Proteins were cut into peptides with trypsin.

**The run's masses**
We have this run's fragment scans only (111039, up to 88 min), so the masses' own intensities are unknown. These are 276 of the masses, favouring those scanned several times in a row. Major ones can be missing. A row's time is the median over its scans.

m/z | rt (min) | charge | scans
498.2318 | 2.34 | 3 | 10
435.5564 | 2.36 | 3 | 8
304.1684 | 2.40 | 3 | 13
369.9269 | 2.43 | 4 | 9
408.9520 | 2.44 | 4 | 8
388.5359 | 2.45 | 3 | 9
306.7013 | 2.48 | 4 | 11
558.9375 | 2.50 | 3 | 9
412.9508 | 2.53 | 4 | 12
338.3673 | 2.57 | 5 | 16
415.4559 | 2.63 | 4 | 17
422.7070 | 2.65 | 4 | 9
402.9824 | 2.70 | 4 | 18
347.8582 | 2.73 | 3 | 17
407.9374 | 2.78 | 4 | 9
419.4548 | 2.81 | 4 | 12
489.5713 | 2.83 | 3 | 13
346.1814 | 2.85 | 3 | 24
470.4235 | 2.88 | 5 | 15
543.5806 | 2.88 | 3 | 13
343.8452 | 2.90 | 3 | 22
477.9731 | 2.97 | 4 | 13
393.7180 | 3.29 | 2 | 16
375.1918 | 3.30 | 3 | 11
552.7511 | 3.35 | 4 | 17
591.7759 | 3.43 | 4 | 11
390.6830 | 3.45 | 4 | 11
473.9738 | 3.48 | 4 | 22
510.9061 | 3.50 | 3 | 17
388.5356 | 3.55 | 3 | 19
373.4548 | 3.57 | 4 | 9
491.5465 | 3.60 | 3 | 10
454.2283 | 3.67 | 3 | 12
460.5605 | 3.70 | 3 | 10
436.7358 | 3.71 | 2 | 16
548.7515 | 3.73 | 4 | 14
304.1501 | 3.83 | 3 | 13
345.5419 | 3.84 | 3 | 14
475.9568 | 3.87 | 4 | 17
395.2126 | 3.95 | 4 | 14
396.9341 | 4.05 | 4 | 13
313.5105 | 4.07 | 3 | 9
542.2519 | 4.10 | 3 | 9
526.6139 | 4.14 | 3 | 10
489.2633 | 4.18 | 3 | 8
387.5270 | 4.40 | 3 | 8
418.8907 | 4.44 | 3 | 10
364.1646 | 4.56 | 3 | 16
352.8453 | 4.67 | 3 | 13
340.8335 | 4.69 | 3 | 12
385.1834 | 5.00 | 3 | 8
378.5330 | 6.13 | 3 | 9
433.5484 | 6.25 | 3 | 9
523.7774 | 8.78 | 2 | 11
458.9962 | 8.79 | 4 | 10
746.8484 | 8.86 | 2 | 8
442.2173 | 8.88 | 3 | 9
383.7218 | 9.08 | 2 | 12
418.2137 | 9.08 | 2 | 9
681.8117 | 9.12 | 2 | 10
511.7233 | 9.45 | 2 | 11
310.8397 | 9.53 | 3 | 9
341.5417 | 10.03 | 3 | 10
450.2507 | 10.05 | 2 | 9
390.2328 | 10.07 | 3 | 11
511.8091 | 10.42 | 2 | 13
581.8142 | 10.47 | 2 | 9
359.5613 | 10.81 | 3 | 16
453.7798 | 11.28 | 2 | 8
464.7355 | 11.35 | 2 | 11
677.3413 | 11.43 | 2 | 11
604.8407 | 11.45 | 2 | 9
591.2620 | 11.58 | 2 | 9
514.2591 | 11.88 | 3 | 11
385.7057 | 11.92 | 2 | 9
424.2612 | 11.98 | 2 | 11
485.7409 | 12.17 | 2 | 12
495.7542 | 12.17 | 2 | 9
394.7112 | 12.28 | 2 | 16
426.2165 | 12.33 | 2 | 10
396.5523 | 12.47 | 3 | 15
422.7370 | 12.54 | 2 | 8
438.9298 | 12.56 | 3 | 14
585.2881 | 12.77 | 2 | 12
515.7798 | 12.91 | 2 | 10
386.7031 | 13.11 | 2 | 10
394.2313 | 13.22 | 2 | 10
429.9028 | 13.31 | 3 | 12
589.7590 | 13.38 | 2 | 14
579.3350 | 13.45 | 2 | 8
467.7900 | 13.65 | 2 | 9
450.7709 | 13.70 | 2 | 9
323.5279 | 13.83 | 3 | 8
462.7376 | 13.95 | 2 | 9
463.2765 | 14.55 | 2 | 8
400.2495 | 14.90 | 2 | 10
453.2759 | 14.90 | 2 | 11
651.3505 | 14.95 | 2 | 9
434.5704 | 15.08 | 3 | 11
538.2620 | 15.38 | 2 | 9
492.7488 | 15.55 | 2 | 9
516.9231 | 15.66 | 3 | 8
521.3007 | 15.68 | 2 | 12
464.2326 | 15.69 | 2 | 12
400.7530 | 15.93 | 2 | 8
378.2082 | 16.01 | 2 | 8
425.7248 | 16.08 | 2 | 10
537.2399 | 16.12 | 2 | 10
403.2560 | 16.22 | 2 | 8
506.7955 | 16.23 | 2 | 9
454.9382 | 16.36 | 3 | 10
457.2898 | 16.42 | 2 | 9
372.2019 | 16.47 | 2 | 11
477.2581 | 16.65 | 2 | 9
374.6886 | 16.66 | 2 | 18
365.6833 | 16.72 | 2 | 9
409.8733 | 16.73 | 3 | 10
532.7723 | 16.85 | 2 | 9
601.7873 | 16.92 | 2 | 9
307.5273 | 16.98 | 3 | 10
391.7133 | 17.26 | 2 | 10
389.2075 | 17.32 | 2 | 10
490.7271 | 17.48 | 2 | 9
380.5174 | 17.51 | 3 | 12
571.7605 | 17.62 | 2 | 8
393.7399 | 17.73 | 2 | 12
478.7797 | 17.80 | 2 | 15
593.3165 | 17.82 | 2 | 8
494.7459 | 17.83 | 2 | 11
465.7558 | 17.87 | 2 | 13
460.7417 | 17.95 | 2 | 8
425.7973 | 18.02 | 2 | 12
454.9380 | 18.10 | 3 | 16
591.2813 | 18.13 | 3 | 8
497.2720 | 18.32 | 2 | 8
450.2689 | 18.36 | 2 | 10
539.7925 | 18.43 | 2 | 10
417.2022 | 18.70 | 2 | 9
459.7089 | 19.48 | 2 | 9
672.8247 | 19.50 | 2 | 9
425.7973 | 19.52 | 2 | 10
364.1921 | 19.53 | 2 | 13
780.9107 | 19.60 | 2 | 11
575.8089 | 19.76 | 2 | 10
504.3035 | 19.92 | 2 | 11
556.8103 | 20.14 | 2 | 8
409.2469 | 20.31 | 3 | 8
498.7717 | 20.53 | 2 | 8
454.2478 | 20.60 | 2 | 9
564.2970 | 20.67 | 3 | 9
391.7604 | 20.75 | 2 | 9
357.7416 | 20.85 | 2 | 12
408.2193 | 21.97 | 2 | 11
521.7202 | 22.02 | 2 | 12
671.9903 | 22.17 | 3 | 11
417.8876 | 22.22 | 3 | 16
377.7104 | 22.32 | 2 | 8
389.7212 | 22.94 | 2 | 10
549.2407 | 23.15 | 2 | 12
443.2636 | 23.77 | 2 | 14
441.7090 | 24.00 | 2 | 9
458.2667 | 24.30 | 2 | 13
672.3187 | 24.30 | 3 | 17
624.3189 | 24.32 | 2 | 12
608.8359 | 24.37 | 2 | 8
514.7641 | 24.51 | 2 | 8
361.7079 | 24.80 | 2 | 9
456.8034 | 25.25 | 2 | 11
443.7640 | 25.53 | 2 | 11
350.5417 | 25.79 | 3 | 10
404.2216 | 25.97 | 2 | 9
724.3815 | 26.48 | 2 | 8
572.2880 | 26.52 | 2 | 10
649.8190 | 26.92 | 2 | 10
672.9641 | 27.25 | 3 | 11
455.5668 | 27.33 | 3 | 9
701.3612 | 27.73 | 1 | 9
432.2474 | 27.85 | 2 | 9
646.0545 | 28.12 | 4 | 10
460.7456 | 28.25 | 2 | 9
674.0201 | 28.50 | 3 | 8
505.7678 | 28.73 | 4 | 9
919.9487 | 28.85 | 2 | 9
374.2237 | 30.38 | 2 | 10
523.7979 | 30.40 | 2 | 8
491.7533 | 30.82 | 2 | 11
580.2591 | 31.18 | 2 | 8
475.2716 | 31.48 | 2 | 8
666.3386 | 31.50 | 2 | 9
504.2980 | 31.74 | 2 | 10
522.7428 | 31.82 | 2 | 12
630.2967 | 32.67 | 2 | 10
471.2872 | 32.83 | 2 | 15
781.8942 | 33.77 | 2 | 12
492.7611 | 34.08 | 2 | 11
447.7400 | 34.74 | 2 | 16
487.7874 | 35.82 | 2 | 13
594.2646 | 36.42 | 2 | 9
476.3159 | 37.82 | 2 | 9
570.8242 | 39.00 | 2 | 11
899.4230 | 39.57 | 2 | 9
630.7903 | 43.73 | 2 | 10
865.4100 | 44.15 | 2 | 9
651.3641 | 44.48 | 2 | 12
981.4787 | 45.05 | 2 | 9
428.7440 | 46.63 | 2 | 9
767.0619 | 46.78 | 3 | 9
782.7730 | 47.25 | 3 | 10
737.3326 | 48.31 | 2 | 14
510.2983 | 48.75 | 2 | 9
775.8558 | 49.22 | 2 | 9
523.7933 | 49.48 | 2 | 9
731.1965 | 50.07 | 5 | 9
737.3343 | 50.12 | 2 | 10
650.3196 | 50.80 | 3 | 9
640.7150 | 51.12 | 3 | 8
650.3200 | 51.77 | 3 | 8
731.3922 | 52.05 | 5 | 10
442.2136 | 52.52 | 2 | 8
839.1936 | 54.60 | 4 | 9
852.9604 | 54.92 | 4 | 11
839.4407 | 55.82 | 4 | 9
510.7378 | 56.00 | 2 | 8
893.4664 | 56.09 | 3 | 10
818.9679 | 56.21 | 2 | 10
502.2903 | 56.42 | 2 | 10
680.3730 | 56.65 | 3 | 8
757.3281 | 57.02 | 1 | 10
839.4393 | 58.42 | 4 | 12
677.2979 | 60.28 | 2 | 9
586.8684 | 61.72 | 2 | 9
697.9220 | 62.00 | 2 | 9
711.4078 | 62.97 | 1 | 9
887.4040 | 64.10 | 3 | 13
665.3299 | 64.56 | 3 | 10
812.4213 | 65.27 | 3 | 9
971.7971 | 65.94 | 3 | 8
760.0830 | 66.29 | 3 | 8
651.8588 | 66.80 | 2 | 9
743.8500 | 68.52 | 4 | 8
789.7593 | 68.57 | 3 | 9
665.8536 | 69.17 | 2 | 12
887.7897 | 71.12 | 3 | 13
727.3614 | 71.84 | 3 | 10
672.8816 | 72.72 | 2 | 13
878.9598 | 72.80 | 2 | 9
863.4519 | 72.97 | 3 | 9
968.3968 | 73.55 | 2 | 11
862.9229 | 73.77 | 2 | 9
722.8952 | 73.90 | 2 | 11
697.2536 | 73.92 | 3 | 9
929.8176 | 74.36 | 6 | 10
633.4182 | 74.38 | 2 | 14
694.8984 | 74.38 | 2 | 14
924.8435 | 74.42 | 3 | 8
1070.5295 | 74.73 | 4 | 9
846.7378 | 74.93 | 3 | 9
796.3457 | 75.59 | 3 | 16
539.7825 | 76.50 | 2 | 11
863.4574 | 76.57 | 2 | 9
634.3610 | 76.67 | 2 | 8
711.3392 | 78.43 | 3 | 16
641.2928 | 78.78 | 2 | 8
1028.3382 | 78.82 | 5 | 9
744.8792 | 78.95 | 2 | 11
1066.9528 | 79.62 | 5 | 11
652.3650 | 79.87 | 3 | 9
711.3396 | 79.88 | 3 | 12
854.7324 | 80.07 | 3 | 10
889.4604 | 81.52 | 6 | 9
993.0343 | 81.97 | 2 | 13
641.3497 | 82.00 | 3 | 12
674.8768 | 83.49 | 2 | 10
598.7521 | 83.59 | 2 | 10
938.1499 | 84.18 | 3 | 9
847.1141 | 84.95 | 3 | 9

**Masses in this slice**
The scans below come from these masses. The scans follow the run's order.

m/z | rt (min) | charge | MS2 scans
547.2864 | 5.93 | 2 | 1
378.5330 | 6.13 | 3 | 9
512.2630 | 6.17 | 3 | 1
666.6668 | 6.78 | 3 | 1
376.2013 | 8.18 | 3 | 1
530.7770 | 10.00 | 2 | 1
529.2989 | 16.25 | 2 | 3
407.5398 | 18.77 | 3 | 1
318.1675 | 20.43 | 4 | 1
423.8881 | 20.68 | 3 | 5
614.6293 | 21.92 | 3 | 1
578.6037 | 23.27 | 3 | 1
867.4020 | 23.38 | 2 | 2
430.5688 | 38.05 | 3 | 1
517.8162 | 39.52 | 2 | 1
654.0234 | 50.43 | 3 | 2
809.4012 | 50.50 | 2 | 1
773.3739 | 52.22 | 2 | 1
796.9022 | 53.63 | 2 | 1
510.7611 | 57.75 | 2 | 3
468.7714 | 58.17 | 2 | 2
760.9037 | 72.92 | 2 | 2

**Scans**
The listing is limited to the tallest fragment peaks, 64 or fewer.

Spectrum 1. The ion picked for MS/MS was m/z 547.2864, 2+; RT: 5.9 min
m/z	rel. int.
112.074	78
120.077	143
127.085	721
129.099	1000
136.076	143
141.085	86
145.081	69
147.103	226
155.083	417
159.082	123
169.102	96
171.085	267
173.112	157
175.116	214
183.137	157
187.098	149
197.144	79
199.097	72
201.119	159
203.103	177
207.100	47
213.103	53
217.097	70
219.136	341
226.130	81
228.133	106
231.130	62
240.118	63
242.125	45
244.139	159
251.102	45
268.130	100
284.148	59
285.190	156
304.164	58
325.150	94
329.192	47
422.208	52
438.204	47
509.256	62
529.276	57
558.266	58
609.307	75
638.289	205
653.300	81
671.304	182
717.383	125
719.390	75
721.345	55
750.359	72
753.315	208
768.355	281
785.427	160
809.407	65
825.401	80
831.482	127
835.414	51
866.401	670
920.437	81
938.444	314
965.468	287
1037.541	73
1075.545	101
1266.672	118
Matched peaks:
- y_7+, 866.401
- y_8+, 965.468
- y_1+, 175.116
- y_6+, 753.315
- y_5+, 638.289
- imm(Y), 136.076
Candidate: KVLDENYGR
Match confidence: firm

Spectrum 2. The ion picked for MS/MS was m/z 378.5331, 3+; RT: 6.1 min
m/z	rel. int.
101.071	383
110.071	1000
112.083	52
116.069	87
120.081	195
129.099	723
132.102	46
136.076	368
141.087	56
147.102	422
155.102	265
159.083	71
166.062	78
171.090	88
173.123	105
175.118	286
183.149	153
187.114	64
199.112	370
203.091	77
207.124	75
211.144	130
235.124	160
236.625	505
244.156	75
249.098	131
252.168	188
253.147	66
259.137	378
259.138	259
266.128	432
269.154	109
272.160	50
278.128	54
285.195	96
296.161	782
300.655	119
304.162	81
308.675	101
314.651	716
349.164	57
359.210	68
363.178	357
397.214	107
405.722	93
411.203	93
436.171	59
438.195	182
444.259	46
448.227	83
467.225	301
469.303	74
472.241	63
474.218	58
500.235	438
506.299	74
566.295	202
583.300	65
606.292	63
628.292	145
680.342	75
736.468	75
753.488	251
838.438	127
Matched peaks:
- imm(H), 110.071
- b_5++, 314.651
- int HPQH, 500.235
- b_2+, 266.128
- a_1+, 101.071
- b_3+, 363.178
- imm(F), 120.081
- b_5+, 628.292
- b_2-NH3+, 249.098
- y_5+, 506.299
- y_1+, 132.102
Candidate: QHPQHIGGFL
Match confidence: speculative

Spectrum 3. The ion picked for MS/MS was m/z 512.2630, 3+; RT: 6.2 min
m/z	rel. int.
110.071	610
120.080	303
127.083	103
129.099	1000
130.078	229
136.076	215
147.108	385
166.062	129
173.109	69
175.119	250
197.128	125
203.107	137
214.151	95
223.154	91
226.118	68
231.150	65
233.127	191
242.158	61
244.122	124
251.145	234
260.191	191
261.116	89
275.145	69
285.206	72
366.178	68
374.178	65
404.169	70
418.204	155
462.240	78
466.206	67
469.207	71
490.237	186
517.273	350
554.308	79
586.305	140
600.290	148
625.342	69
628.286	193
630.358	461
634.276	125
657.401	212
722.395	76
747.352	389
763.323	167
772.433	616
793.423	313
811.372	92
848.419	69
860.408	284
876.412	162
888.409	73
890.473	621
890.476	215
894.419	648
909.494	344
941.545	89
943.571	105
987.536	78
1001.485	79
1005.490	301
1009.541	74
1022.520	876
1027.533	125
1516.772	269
Matched peaks:
- y_7+, 890.473
- imm(H), 110.071
- y_5+, 630.358
- y_4+, 517.273
- y_6+, 793.423
- y_1+, 175.119
- imm(Y), 136.076
- b_5-NH3+, 628.286
- b_4-H2O+, 490.237
- y_3+, 418.204
- y_8+, 1027.533
- b_8-NH3+, 1001.485
- b_7-NH3+, 888.409
- int EHH, 404.169
Candidate: QIEHHPYLVQDR
Match confidence: firm

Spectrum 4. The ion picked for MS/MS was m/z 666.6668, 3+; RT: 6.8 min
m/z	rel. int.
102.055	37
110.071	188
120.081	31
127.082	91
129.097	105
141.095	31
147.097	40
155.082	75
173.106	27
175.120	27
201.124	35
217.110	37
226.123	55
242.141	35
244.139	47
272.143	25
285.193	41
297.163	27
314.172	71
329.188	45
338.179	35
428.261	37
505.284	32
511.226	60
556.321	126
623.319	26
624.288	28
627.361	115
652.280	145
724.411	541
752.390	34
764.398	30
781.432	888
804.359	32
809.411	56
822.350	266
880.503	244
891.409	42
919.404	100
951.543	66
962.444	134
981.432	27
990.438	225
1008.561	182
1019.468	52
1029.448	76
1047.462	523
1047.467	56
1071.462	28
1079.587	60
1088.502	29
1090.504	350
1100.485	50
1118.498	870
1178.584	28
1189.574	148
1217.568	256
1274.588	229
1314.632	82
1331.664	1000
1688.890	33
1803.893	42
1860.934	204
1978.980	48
Matched peaks:
- y_9+, 781.432
- b_12+, 1118.498
- y_8+, 724.411
- a_12+, 1090.504
- b_13+, 1217.568
- y_10+, 880.503
- b_14+, 1274.588
- y_21+, 1860.934
- imm(H), 110.071
- a_13+, 1189.574
- b_6+, 652.280
- y_6+, 556.321
- y_7+, 627.361
- int PG, 155.082
- b_12-H2O+, 1100.485
- y_4+, 428.261
- imm(E), 102.055
- y_19+, 1688.890
- a_6+, 624.288
- y_1+, 175.120
Candidate: HGN(+0.98)RGEPGPAGSVGPAGAVGPR
Match confidence: good

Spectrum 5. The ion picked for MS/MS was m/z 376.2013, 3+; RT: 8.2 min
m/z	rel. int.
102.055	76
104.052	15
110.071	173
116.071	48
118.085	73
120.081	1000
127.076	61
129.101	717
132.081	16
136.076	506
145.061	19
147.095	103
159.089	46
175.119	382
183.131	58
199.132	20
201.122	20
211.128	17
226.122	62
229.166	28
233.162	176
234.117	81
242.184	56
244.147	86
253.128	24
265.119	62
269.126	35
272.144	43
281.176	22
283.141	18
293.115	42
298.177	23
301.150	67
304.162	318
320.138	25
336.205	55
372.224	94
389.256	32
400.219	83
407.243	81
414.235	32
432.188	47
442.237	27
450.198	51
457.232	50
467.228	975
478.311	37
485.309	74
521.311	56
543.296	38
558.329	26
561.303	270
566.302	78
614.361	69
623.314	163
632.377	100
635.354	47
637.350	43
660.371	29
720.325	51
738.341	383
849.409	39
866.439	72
Matched peaks:
- imm(F), 120.081
- y_3+, 467.228
- imm(Y), 136.076
- y_6+, 738.341
- y_1+, 175.119
- y_2+, 304.162
- b_5+, 561.303
- a_2+, 233.162
- y_5+, 623.314
- a_6+, 632.377
- b_3-NH3+, 372.224
- int KN(+0.98)GV, 400.219
- y_3++, 234.117
- imm(E), 102.055
- y_7+, 866.439
- int KN(+0.98)G, 301.150
- int YE-CO, 265.119
- y_3-NH3+, 450.198
- y_6-H2O+, 720.325
- int YE, 293.115
- y_7-NH3+, 849.409
- b_5-H2O+, 543.296
- b_3+, 389.256
- int LKN(+0.98)G, 414.235
- b_6+, 660.371
Candidate: FLKN(+0.98)GVYER
Match confidence: firm

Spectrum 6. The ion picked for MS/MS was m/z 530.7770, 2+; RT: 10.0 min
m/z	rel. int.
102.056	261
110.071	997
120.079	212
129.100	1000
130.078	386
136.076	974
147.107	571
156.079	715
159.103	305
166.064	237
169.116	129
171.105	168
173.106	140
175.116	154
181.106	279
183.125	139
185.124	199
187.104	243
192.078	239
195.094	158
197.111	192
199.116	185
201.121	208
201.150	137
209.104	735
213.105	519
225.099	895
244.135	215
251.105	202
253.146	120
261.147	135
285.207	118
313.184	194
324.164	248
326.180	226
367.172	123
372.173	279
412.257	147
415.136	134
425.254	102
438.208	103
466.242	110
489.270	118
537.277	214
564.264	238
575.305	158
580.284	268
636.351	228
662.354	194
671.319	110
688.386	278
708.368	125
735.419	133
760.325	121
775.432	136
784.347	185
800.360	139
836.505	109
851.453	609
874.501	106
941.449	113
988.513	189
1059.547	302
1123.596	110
Matched peaks:
- imm(H), 110.071
- imm(Y), 136.076
- b_2+, 209.104
- y_7+, 851.453
- precursor+, 1059.547
- a_2+, 181.106
- y_6+, 688.386
- imm(E), 102.056
- y_8+, 988.513
- y_5+, 575.305
- b_7+, 800.360
- b_6+, 671.319
Candidate: AHYLADELK selected as M+1
Match confidence: firm

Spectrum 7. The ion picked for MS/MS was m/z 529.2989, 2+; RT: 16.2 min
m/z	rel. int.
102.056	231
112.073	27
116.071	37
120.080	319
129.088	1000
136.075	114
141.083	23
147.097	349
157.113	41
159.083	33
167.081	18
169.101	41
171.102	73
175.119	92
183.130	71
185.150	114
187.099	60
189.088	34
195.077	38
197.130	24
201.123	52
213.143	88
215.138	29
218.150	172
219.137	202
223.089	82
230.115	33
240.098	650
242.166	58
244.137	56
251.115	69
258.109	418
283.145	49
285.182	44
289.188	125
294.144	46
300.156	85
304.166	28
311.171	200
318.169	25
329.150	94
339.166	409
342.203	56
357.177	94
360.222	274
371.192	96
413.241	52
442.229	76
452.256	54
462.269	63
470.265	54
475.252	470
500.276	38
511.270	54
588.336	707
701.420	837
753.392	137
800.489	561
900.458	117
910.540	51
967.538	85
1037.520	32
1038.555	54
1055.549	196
Matched peaks:
- y_7+, 701.420
- y_6+, 588.336
- b_2-H2O+, 240.098
- y_8+, 800.489
- y_5+, 475.252
- b_2+, 258.109
- b_3-H2O+, 339.166
- y_4+, 360.222
- a_1+, 102.056
- y_2+, 218.150
- y_3+, 289.188
- int IDAA, 371.192
- b_3+, 357.177
- int IDA, 300.156
- int LID, 342.203
- b_4+, 470.265
- int LIDA, 413.241
- y_2-NH3+, 201.123
- y_9-H2O+, 910.540
- a_2+, 230.115
Candidate: EQVLIDAAAK
Match confidence: firm

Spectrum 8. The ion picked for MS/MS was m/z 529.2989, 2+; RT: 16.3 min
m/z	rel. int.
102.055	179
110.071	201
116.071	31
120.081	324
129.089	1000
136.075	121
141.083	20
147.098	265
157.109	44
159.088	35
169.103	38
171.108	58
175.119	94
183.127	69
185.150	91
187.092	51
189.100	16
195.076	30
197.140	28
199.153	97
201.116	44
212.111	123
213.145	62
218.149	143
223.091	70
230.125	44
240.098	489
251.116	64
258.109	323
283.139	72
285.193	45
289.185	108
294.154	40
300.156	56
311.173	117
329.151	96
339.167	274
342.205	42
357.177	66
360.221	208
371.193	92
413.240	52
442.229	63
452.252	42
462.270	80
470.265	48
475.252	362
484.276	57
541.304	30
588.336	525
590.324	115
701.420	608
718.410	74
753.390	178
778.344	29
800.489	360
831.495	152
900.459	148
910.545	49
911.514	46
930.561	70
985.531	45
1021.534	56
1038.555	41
Same precursor as scan 7 and at about the same time. Shared peaks include that scan's b_4+, y_2+, y_3+, y_4+, y_5+, y_6+, y_7+ and y_8+.
Matched peaks:
- y_7+, 701.420
- y_6+, 588.336
- b_2-H2O+, 240.098
- y_5+, 475.252
- y_8+, 800.489
- b_2+, 258.109
- b_3-H2O+, 339.167
- y_4+, 360.221
- a_1+, 102.055
- y_2+, 218.149
- y_3+, 289.185
- int IDAA, 371.193
- b_3+, 357.177
- int IDA, 300.156
- int LIDA, 413.240
- y_9-H2O+, 910.545
- b_4+, 470.265
- y_9-NH3+, 911.514
- b_4-H2O+, 452.252
- y_7-H2O++, 342.205
Candidate: EQVLIDAAAK
Match confidence: firm

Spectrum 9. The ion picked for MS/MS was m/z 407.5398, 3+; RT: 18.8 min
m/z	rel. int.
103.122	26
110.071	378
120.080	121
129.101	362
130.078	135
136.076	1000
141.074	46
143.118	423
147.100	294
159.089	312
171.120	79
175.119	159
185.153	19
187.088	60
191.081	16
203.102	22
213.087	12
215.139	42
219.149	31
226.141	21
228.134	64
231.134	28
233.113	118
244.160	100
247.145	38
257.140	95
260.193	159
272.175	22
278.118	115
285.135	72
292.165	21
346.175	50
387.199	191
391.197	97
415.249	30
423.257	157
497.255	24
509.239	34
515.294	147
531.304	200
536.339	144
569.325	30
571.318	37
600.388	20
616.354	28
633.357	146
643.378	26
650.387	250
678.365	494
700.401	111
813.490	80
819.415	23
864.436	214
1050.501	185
Matched peaks:
- imm(Y), 136.076
- a_2+, 143.118
- imm(W), 159.089
- y_6+, 864.436
- y_3+, 387.199
- y_8+, 1050.501
- y_1+, 175.119
- y_4+, 515.294
- b_3+, 228.134
- int YK, 292.165
- int PD, 213.087
Candidate: GLGEWYKPDR
Match confidence: firm

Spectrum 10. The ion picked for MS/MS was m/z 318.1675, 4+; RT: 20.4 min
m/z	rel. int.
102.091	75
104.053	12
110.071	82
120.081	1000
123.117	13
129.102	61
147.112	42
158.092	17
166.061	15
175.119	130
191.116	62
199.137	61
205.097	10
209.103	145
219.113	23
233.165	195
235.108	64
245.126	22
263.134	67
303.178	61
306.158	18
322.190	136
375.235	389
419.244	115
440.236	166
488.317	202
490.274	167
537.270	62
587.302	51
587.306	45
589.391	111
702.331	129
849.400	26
Matched peaks:
- imm(F), 120.081
- y_3+, 440.236
- b_2+, 209.103
- b_3+, 322.190
- y_1+, 175.119
- y_5+, 702.331
- imm(H), 110.071
- y_2+, 303.178
- y_4+, 587.306
- y_6+, 849.400
- y_1-NH3+, 158.092
Candidate: AHLVFDFHQR
Match confidence: firm

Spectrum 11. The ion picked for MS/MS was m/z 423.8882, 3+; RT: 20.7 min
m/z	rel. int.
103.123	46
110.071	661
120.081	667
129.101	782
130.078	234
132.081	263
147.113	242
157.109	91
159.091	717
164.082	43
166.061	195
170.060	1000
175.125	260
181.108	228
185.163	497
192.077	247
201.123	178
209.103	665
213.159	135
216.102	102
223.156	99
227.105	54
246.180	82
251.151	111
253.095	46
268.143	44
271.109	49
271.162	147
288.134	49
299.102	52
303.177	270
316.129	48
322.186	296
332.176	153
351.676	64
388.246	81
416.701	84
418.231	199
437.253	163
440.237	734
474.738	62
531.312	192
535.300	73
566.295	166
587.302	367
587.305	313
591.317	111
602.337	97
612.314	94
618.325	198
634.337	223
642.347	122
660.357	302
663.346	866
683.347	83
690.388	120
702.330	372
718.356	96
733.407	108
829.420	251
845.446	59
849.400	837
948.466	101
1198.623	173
The same neutral mass as scan 10, at another charge and at about the same time. Recurring here: scan 10's b_2+, b_3+, y_2+, y_3+, y_4+, y_5+ and y_6+.
Matched peaks:
- y_6+, 849.400
- y_3+, 440.237
- imm(F), 120.081
- b_2+, 209.103
- imm(H), 110.071
- y_5+, 702.330
- y_4+, 587.305
- b_3+, 322.186
- y_2+, 303.177
- a_2+, 181.108
- y_9+, 1198.623
- y_7+, 948.466
- y_1-H2O+, 157.109
- b_6+, 683.347
- y_7++, 474.738
Candidate: AHLVFDFHQR
Match confidence: firm

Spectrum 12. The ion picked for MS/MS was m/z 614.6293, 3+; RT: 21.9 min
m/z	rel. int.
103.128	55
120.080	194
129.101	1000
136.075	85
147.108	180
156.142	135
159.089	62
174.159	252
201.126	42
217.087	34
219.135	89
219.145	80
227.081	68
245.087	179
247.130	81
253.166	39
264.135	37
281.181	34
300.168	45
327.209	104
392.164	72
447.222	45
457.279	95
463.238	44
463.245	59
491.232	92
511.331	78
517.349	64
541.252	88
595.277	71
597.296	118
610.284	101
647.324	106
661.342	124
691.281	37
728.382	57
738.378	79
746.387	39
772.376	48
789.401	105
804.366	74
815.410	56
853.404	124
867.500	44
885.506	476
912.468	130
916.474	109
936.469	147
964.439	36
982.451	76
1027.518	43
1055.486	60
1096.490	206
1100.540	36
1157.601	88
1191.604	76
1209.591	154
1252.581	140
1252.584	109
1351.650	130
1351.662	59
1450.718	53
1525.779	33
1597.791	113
Matched peaks:
- y_1-H2O+, 129.101
- y_9+, 1096.490
- imm(F), 120.080
- y_11+, 1252.581
- y_12+, 1351.650
- y_7+, 853.404
- y_14+, 1597.791
- b_6+, 647.324
- y_5+, 610.284
- b_4+, 491.232
- imm(Y), 136.075
- y_6+, 738.378
- y_8+, 982.451
- b_3+, 392.164
- b_7-H2O+, 728.382
- y_13+, 1450.718
- y_4+, 447.222
- a_4+, 463.238
- b_7+, 746.387
- y_8-H2O+, 964.439
Candidate: PM(+15.99)FVVGVNEDKYNGEK
Match confidence: fair
Could also be: P(+15.99)MFVVGVNEDKYNGEK - speculative

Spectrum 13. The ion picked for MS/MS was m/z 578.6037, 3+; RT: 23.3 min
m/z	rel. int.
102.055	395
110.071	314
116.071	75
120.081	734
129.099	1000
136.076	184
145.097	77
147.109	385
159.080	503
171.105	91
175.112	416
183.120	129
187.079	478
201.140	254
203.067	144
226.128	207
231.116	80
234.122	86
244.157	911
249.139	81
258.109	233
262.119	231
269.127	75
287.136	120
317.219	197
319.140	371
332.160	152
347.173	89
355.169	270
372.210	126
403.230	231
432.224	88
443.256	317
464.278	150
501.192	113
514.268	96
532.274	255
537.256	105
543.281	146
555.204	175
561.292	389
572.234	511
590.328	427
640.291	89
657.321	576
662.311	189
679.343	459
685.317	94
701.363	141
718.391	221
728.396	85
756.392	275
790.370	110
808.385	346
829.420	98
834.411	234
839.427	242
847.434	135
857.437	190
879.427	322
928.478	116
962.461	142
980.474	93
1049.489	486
Matched peaks:
- imm(F), 120.081
- a_7+, 657.321
- b_6+, 572.234
- y_9+, 1049.489
- y_5+, 590.328
- imm(E), 102.055
- y_4+, 443.256
- b_3+, 258.109
- y_6+, 718.391
- b_6-NH3+, 555.204
- y_8+, 962.461
- y_6-NH3+, 701.363
- y_7+, 847.434
- b_5+, 501.192
- y_7-H2O+, 829.420
- b_7+, 685.317
- int QFA, 347.173
Candidate: DAAENAISDEQFAQPK
Match confidence: firm

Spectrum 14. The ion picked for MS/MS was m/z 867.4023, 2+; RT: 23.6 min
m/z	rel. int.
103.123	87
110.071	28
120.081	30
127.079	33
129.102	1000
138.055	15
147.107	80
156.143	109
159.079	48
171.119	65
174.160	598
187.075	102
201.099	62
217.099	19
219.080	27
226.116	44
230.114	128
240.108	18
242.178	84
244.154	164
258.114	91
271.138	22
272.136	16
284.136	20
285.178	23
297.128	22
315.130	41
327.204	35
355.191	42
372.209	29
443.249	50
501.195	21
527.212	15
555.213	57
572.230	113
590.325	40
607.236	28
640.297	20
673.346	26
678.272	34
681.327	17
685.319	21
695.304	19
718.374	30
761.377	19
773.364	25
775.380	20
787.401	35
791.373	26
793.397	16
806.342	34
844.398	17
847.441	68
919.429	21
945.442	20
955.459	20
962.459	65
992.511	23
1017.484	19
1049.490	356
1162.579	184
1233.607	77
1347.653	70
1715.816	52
The same neutral mass as scan 13, at another charge and at about the same time. The peaks in common include that scan's b_5+, b_6+, b_7+, y_5+, y_6+, y_7+, y_8+ and y_9+.
Matched peaks:
- y_1-H2O+, 129.102
- y_9+, 1049.490
- y_10+, 1162.579
- a_3+, 230.114
- b_6+, 572.230
- y_11+, 1233.607
- y_12+, 1347.653
- y_7+, 847.441
- y_8+, 962.459
- b_6-NH3+, 555.213
- a_2+, 159.079
- y_3-NH3+, 355.191
- int AEN, 315.130
- y_5+, 590.325
- y_6+, 718.374
- imm(F), 120.081
- b_5+, 501.195
- b_7+, 685.319
- y_8-NH3+, 945.442
Candidate: DAAENAISDEQFAQPK
Match confidence: firm

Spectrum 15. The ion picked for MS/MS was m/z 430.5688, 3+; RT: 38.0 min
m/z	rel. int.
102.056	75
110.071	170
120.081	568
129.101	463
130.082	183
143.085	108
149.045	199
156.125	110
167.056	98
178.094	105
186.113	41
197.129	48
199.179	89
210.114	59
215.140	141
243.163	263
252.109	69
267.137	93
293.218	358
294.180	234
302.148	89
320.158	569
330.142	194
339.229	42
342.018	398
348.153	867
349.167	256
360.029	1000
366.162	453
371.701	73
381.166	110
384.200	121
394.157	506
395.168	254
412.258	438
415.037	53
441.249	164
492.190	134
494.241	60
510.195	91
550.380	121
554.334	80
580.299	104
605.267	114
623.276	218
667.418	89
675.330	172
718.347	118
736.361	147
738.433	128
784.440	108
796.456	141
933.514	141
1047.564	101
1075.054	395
Matched peaks:
- imm(F), 120.081
- y_1-H2O+, 129.101
- y_2+, 294.180
- b_5+, 623.276
- imm(H), 110.071
- y_3+, 441.249
- b_6+, 736.361
- y_6+, 796.456
- a_2+, 215.140
- y_7+, 933.514
- b_6-H2O+, 718.347
- b_5-H2O+, 605.267
- y_9-NH3++, 580.299
- y_8+, 1047.564
- int ENHE, 510.195
- y_5+, 667.418
- y_4+, 554.334
- imm(E), 102.056
- b_4+, 494.241
Candidate: LENHEIIFFK
Match confidence: firm

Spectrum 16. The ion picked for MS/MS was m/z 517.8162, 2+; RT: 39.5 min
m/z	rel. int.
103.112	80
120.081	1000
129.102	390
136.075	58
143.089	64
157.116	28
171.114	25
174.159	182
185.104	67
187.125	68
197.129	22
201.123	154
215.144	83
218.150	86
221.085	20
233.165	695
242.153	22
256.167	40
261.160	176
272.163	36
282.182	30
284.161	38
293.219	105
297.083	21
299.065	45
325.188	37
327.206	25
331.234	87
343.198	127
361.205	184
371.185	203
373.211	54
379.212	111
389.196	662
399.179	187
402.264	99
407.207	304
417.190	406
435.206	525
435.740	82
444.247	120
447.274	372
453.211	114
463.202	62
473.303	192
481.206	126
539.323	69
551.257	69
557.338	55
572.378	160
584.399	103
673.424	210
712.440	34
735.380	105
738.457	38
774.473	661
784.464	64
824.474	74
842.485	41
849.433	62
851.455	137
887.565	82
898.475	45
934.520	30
Matched peaks:
- imm(F), 120.081
- a_2+, 233.165
- y_8+, 774.473
- y_1-H2O+, 129.102
- y_7+, 673.424
- b_2+, 261.160
- y_6+, 572.378
- y_2-NH3+, 201.123
- int TVAA, 343.198
- y_3+, 331.234
- y_2+, 218.150
- y_9+, 887.565
- int TTVA, 373.211
- int AAL, 256.167
- int TVA, 272.163
Candidate: FLTTVAALAK
Match confidence: firm

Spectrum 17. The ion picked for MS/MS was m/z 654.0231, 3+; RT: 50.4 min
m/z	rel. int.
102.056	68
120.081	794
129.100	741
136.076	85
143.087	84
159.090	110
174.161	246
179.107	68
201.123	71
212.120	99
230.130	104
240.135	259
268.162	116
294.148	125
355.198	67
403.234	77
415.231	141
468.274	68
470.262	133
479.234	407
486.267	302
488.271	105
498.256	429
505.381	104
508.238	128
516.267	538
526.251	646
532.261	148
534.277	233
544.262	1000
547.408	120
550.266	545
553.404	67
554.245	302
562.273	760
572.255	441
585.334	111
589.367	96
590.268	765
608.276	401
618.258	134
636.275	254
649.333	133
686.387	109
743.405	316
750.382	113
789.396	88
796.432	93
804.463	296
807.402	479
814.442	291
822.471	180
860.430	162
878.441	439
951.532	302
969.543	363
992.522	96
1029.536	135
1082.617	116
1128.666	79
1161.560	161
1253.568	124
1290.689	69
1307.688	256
Matched peaks:
- imm(F), 120.081
- y_5+, 550.266
- y_8+, 807.402
- y_9+, 878.441
- b_9+, 969.543
- y_8-CH4SO+, 743.405
- y_5-CH4SO+, 486.267
- b_9-H2O+, 951.532
- b_8-H2O+, 804.463
- y_9-CH4SO+, 814.442
- b_2-H2O+, 240.135
- b_8+, 822.471
- y_9-H2O+, 860.430
- y_4-CH4SO+, 415.231
- y_6+, 649.333
- y_2+, 294.148
- b_10+, 1082.617
- y_7+, 750.382
- y_6-CH4SO+, 585.334
- y_7-CH4SO+, 686.387
- y_8-H2O+, 789.396
- a_1+, 102.056
- b_3+, 355.198
Candidate: EKPLPVASFIAGTVAGQM(+15.99)K
Match confidence: firm

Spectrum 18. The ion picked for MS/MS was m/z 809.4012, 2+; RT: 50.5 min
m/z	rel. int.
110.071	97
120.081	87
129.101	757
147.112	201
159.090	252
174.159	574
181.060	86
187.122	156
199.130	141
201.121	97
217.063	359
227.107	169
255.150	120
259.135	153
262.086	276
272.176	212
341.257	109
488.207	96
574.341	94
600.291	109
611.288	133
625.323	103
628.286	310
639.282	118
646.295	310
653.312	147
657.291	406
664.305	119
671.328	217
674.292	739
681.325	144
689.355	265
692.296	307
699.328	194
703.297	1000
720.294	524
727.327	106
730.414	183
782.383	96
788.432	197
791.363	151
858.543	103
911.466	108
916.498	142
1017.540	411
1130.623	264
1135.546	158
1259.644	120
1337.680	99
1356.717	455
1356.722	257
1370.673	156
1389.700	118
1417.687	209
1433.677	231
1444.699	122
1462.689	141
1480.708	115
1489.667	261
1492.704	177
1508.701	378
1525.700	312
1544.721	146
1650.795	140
Matched peaks:
- y_11+, 1356.717
- y_8+, 1017.540
- b_2+, 262.086
- y_5+, 689.355
- y_9+, 1130.623
- imm(W), 159.090
- y_1+, 147.112
- y_6+, 788.432
- y_7+, 916.498
- y_10+, 1259.644
- y_4+, 574.341
Candidate: M(+15.99)NPELTQVDQWLK
Match confidence: firm

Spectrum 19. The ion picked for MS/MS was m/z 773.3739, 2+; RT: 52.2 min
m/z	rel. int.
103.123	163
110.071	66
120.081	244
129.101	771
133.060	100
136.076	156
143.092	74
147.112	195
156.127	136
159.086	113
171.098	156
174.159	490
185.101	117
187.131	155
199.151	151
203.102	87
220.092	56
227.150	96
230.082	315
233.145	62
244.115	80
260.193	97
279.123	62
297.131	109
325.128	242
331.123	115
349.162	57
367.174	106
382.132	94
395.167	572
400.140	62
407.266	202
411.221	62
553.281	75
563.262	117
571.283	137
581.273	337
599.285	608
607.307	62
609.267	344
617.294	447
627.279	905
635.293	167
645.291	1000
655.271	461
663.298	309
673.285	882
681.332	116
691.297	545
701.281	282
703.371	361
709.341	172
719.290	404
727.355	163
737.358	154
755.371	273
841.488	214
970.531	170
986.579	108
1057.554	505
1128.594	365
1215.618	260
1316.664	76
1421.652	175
Matched peaks:
- y_1-H2O+, 129.101
- y_9+, 1057.554
- y_10+, 1128.594
- y_11+, 1215.618
- imm(F), 120.081
- y_7+, 841.488
- y_3+, 407.266
- y_1+, 147.112
- y_8+, 970.531
- b_3+, 331.123
- y_2+, 260.193
- y_12+, 1316.664
- b_4-H2O+, 400.140
Candidate: DNTSASESSFIFLK
Match confidence: firm

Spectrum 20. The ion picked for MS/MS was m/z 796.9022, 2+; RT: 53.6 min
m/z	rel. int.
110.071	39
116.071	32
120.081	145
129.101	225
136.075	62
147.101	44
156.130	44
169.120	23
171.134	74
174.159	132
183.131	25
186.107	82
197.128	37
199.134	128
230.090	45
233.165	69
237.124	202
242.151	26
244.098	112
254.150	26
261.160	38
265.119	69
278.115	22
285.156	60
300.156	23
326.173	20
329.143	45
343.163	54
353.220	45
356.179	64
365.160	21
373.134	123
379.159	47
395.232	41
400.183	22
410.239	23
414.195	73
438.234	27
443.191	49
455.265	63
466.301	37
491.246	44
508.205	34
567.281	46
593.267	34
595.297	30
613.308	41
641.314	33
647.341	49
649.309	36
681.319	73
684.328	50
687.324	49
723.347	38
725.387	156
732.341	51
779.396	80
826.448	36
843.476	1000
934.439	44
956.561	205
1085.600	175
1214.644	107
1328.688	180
Matched peaks:
- y_7+, 843.476
- y_8+, 956.561
- a_2+, 237.124
- y_11+, 1328.688
- y_9+, 1085.600
- int NEE, 373.134
- y_10+, 1214.644
- b_2+, 265.119
- imm(Y), 136.075
- b_3+, 379.159
- int PV, 197.128
- y_7-NH3+, 826.448
- b_4+, 508.205
- int YN, 278.115
- int PVE, 326.173
Candidate: TYNEEIPVEMLVR
Match confidence: good

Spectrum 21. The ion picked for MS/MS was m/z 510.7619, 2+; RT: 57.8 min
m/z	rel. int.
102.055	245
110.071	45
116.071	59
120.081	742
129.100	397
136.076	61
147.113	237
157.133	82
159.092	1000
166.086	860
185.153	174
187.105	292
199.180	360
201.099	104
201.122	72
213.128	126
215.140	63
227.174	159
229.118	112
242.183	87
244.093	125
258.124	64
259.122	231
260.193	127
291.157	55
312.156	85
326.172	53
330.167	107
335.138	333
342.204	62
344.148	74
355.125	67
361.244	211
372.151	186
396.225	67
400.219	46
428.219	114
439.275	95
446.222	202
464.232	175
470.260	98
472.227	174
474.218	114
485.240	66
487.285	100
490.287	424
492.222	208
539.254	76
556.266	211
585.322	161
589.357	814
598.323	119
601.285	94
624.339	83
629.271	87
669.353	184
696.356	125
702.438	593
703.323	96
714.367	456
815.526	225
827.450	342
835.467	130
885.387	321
Matched peaks:
- imm(W), 159.092
- y_1+, 166.086
- imm(F), 120.081
- a_2+, 199.180
- int DQQ, 372.151
- b_6+, 669.353
- b_2+, 227.174
- b_5+, 598.323
- b_4+, 470.260
- b_3+, 342.204
Candidate: IIDQQAWF
Match confidence: good

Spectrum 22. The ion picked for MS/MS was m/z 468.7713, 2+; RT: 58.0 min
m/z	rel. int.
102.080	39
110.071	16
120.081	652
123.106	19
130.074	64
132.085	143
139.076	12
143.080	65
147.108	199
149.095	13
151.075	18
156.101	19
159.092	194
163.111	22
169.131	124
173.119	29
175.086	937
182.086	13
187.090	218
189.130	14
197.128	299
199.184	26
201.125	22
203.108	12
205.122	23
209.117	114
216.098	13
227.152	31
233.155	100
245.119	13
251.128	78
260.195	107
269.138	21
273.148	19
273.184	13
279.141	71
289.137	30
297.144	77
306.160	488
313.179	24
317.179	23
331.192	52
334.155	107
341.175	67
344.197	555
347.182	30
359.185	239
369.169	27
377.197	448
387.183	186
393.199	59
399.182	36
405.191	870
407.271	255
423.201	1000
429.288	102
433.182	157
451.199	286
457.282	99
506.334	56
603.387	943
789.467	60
Matched peaks:
- y_5+, 603.387
- imm(F), 120.081
- int PVF, 344.197
- a_2+, 306.160
- imm(W), 159.092
- y_2+, 260.195
- b_2+, 334.155
- int PVFI, 457.282
- y_6+, 789.467
- y_4+, 506.334
Candidate: FWPVFIK
Match confidence: firm

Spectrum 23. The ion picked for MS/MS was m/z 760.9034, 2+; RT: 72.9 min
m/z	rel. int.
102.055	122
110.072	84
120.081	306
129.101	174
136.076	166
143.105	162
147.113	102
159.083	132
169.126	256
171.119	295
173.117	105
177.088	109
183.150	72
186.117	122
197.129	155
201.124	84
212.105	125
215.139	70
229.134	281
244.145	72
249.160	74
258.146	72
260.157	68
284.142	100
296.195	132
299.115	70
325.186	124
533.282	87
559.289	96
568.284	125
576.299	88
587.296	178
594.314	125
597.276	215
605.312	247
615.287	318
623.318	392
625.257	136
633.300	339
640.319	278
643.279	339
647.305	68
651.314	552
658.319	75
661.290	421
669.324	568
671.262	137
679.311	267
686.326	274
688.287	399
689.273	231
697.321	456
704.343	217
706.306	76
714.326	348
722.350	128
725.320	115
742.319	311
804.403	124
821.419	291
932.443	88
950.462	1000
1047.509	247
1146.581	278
Matched peaks:
- b_8+, 950.462
- imm(F), 120.081
- b_7+, 821.419
- b_10+, 1146.581
- b_9+, 1047.509
- b_6-H2O+, 704.343
- imm(Y), 136.076
- int PVV, 296.195
- b_6+, 722.350
- b_2+, 212.105
- b_7-NH3+, 804.403
- b_3+, 325.186
- imm(E), 102.055
- y_2+, 177.088
- b_5+, 559.289
- b_8-H2O+, 932.443
- y_3-H2O+, 258.146
Candidate: NPLFSYVEPVVVAS
Match confidence: firm

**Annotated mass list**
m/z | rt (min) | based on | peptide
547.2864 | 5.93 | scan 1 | KVLDENYGR
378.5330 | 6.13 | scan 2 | QHPQHIGGFL (only a guess)
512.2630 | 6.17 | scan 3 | QIEHHPYLVQDR
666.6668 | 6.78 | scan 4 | HGN(+0.98)RGEPGPAGSVGPAGAVGPR
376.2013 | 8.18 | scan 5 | FLKN(+0.98)GVYER
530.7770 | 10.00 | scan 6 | AHYLADELK selected as M+1
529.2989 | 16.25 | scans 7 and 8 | EQVLIDAAAK
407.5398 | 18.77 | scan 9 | GLGEWYKPDR
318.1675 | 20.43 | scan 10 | AHLVFDFHQR
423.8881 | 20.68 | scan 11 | AHLVFDFHQR
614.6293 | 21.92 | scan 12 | PM(+15.99)FVVGVNEDKYNGEK (site uncertain)
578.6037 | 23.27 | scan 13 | DAAENAISDEQFAQPK
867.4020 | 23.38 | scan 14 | DAAENAISDEQFAQPK
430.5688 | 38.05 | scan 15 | LENHEIIFFK
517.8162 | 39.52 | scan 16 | FLTTVAALAK
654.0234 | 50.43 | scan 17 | EKPLPVASFIAGTVAGQM(+15.99)K
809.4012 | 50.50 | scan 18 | M(+15.99)NPELTQVDQWLK
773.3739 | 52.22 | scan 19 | DNTSASESSFIFLK
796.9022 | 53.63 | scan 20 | TYNEEIPVEMLVR
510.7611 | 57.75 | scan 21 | IIDQQAWF
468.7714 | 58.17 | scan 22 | FWPVFIK
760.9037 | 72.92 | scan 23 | NPLFSYVEPVVVAS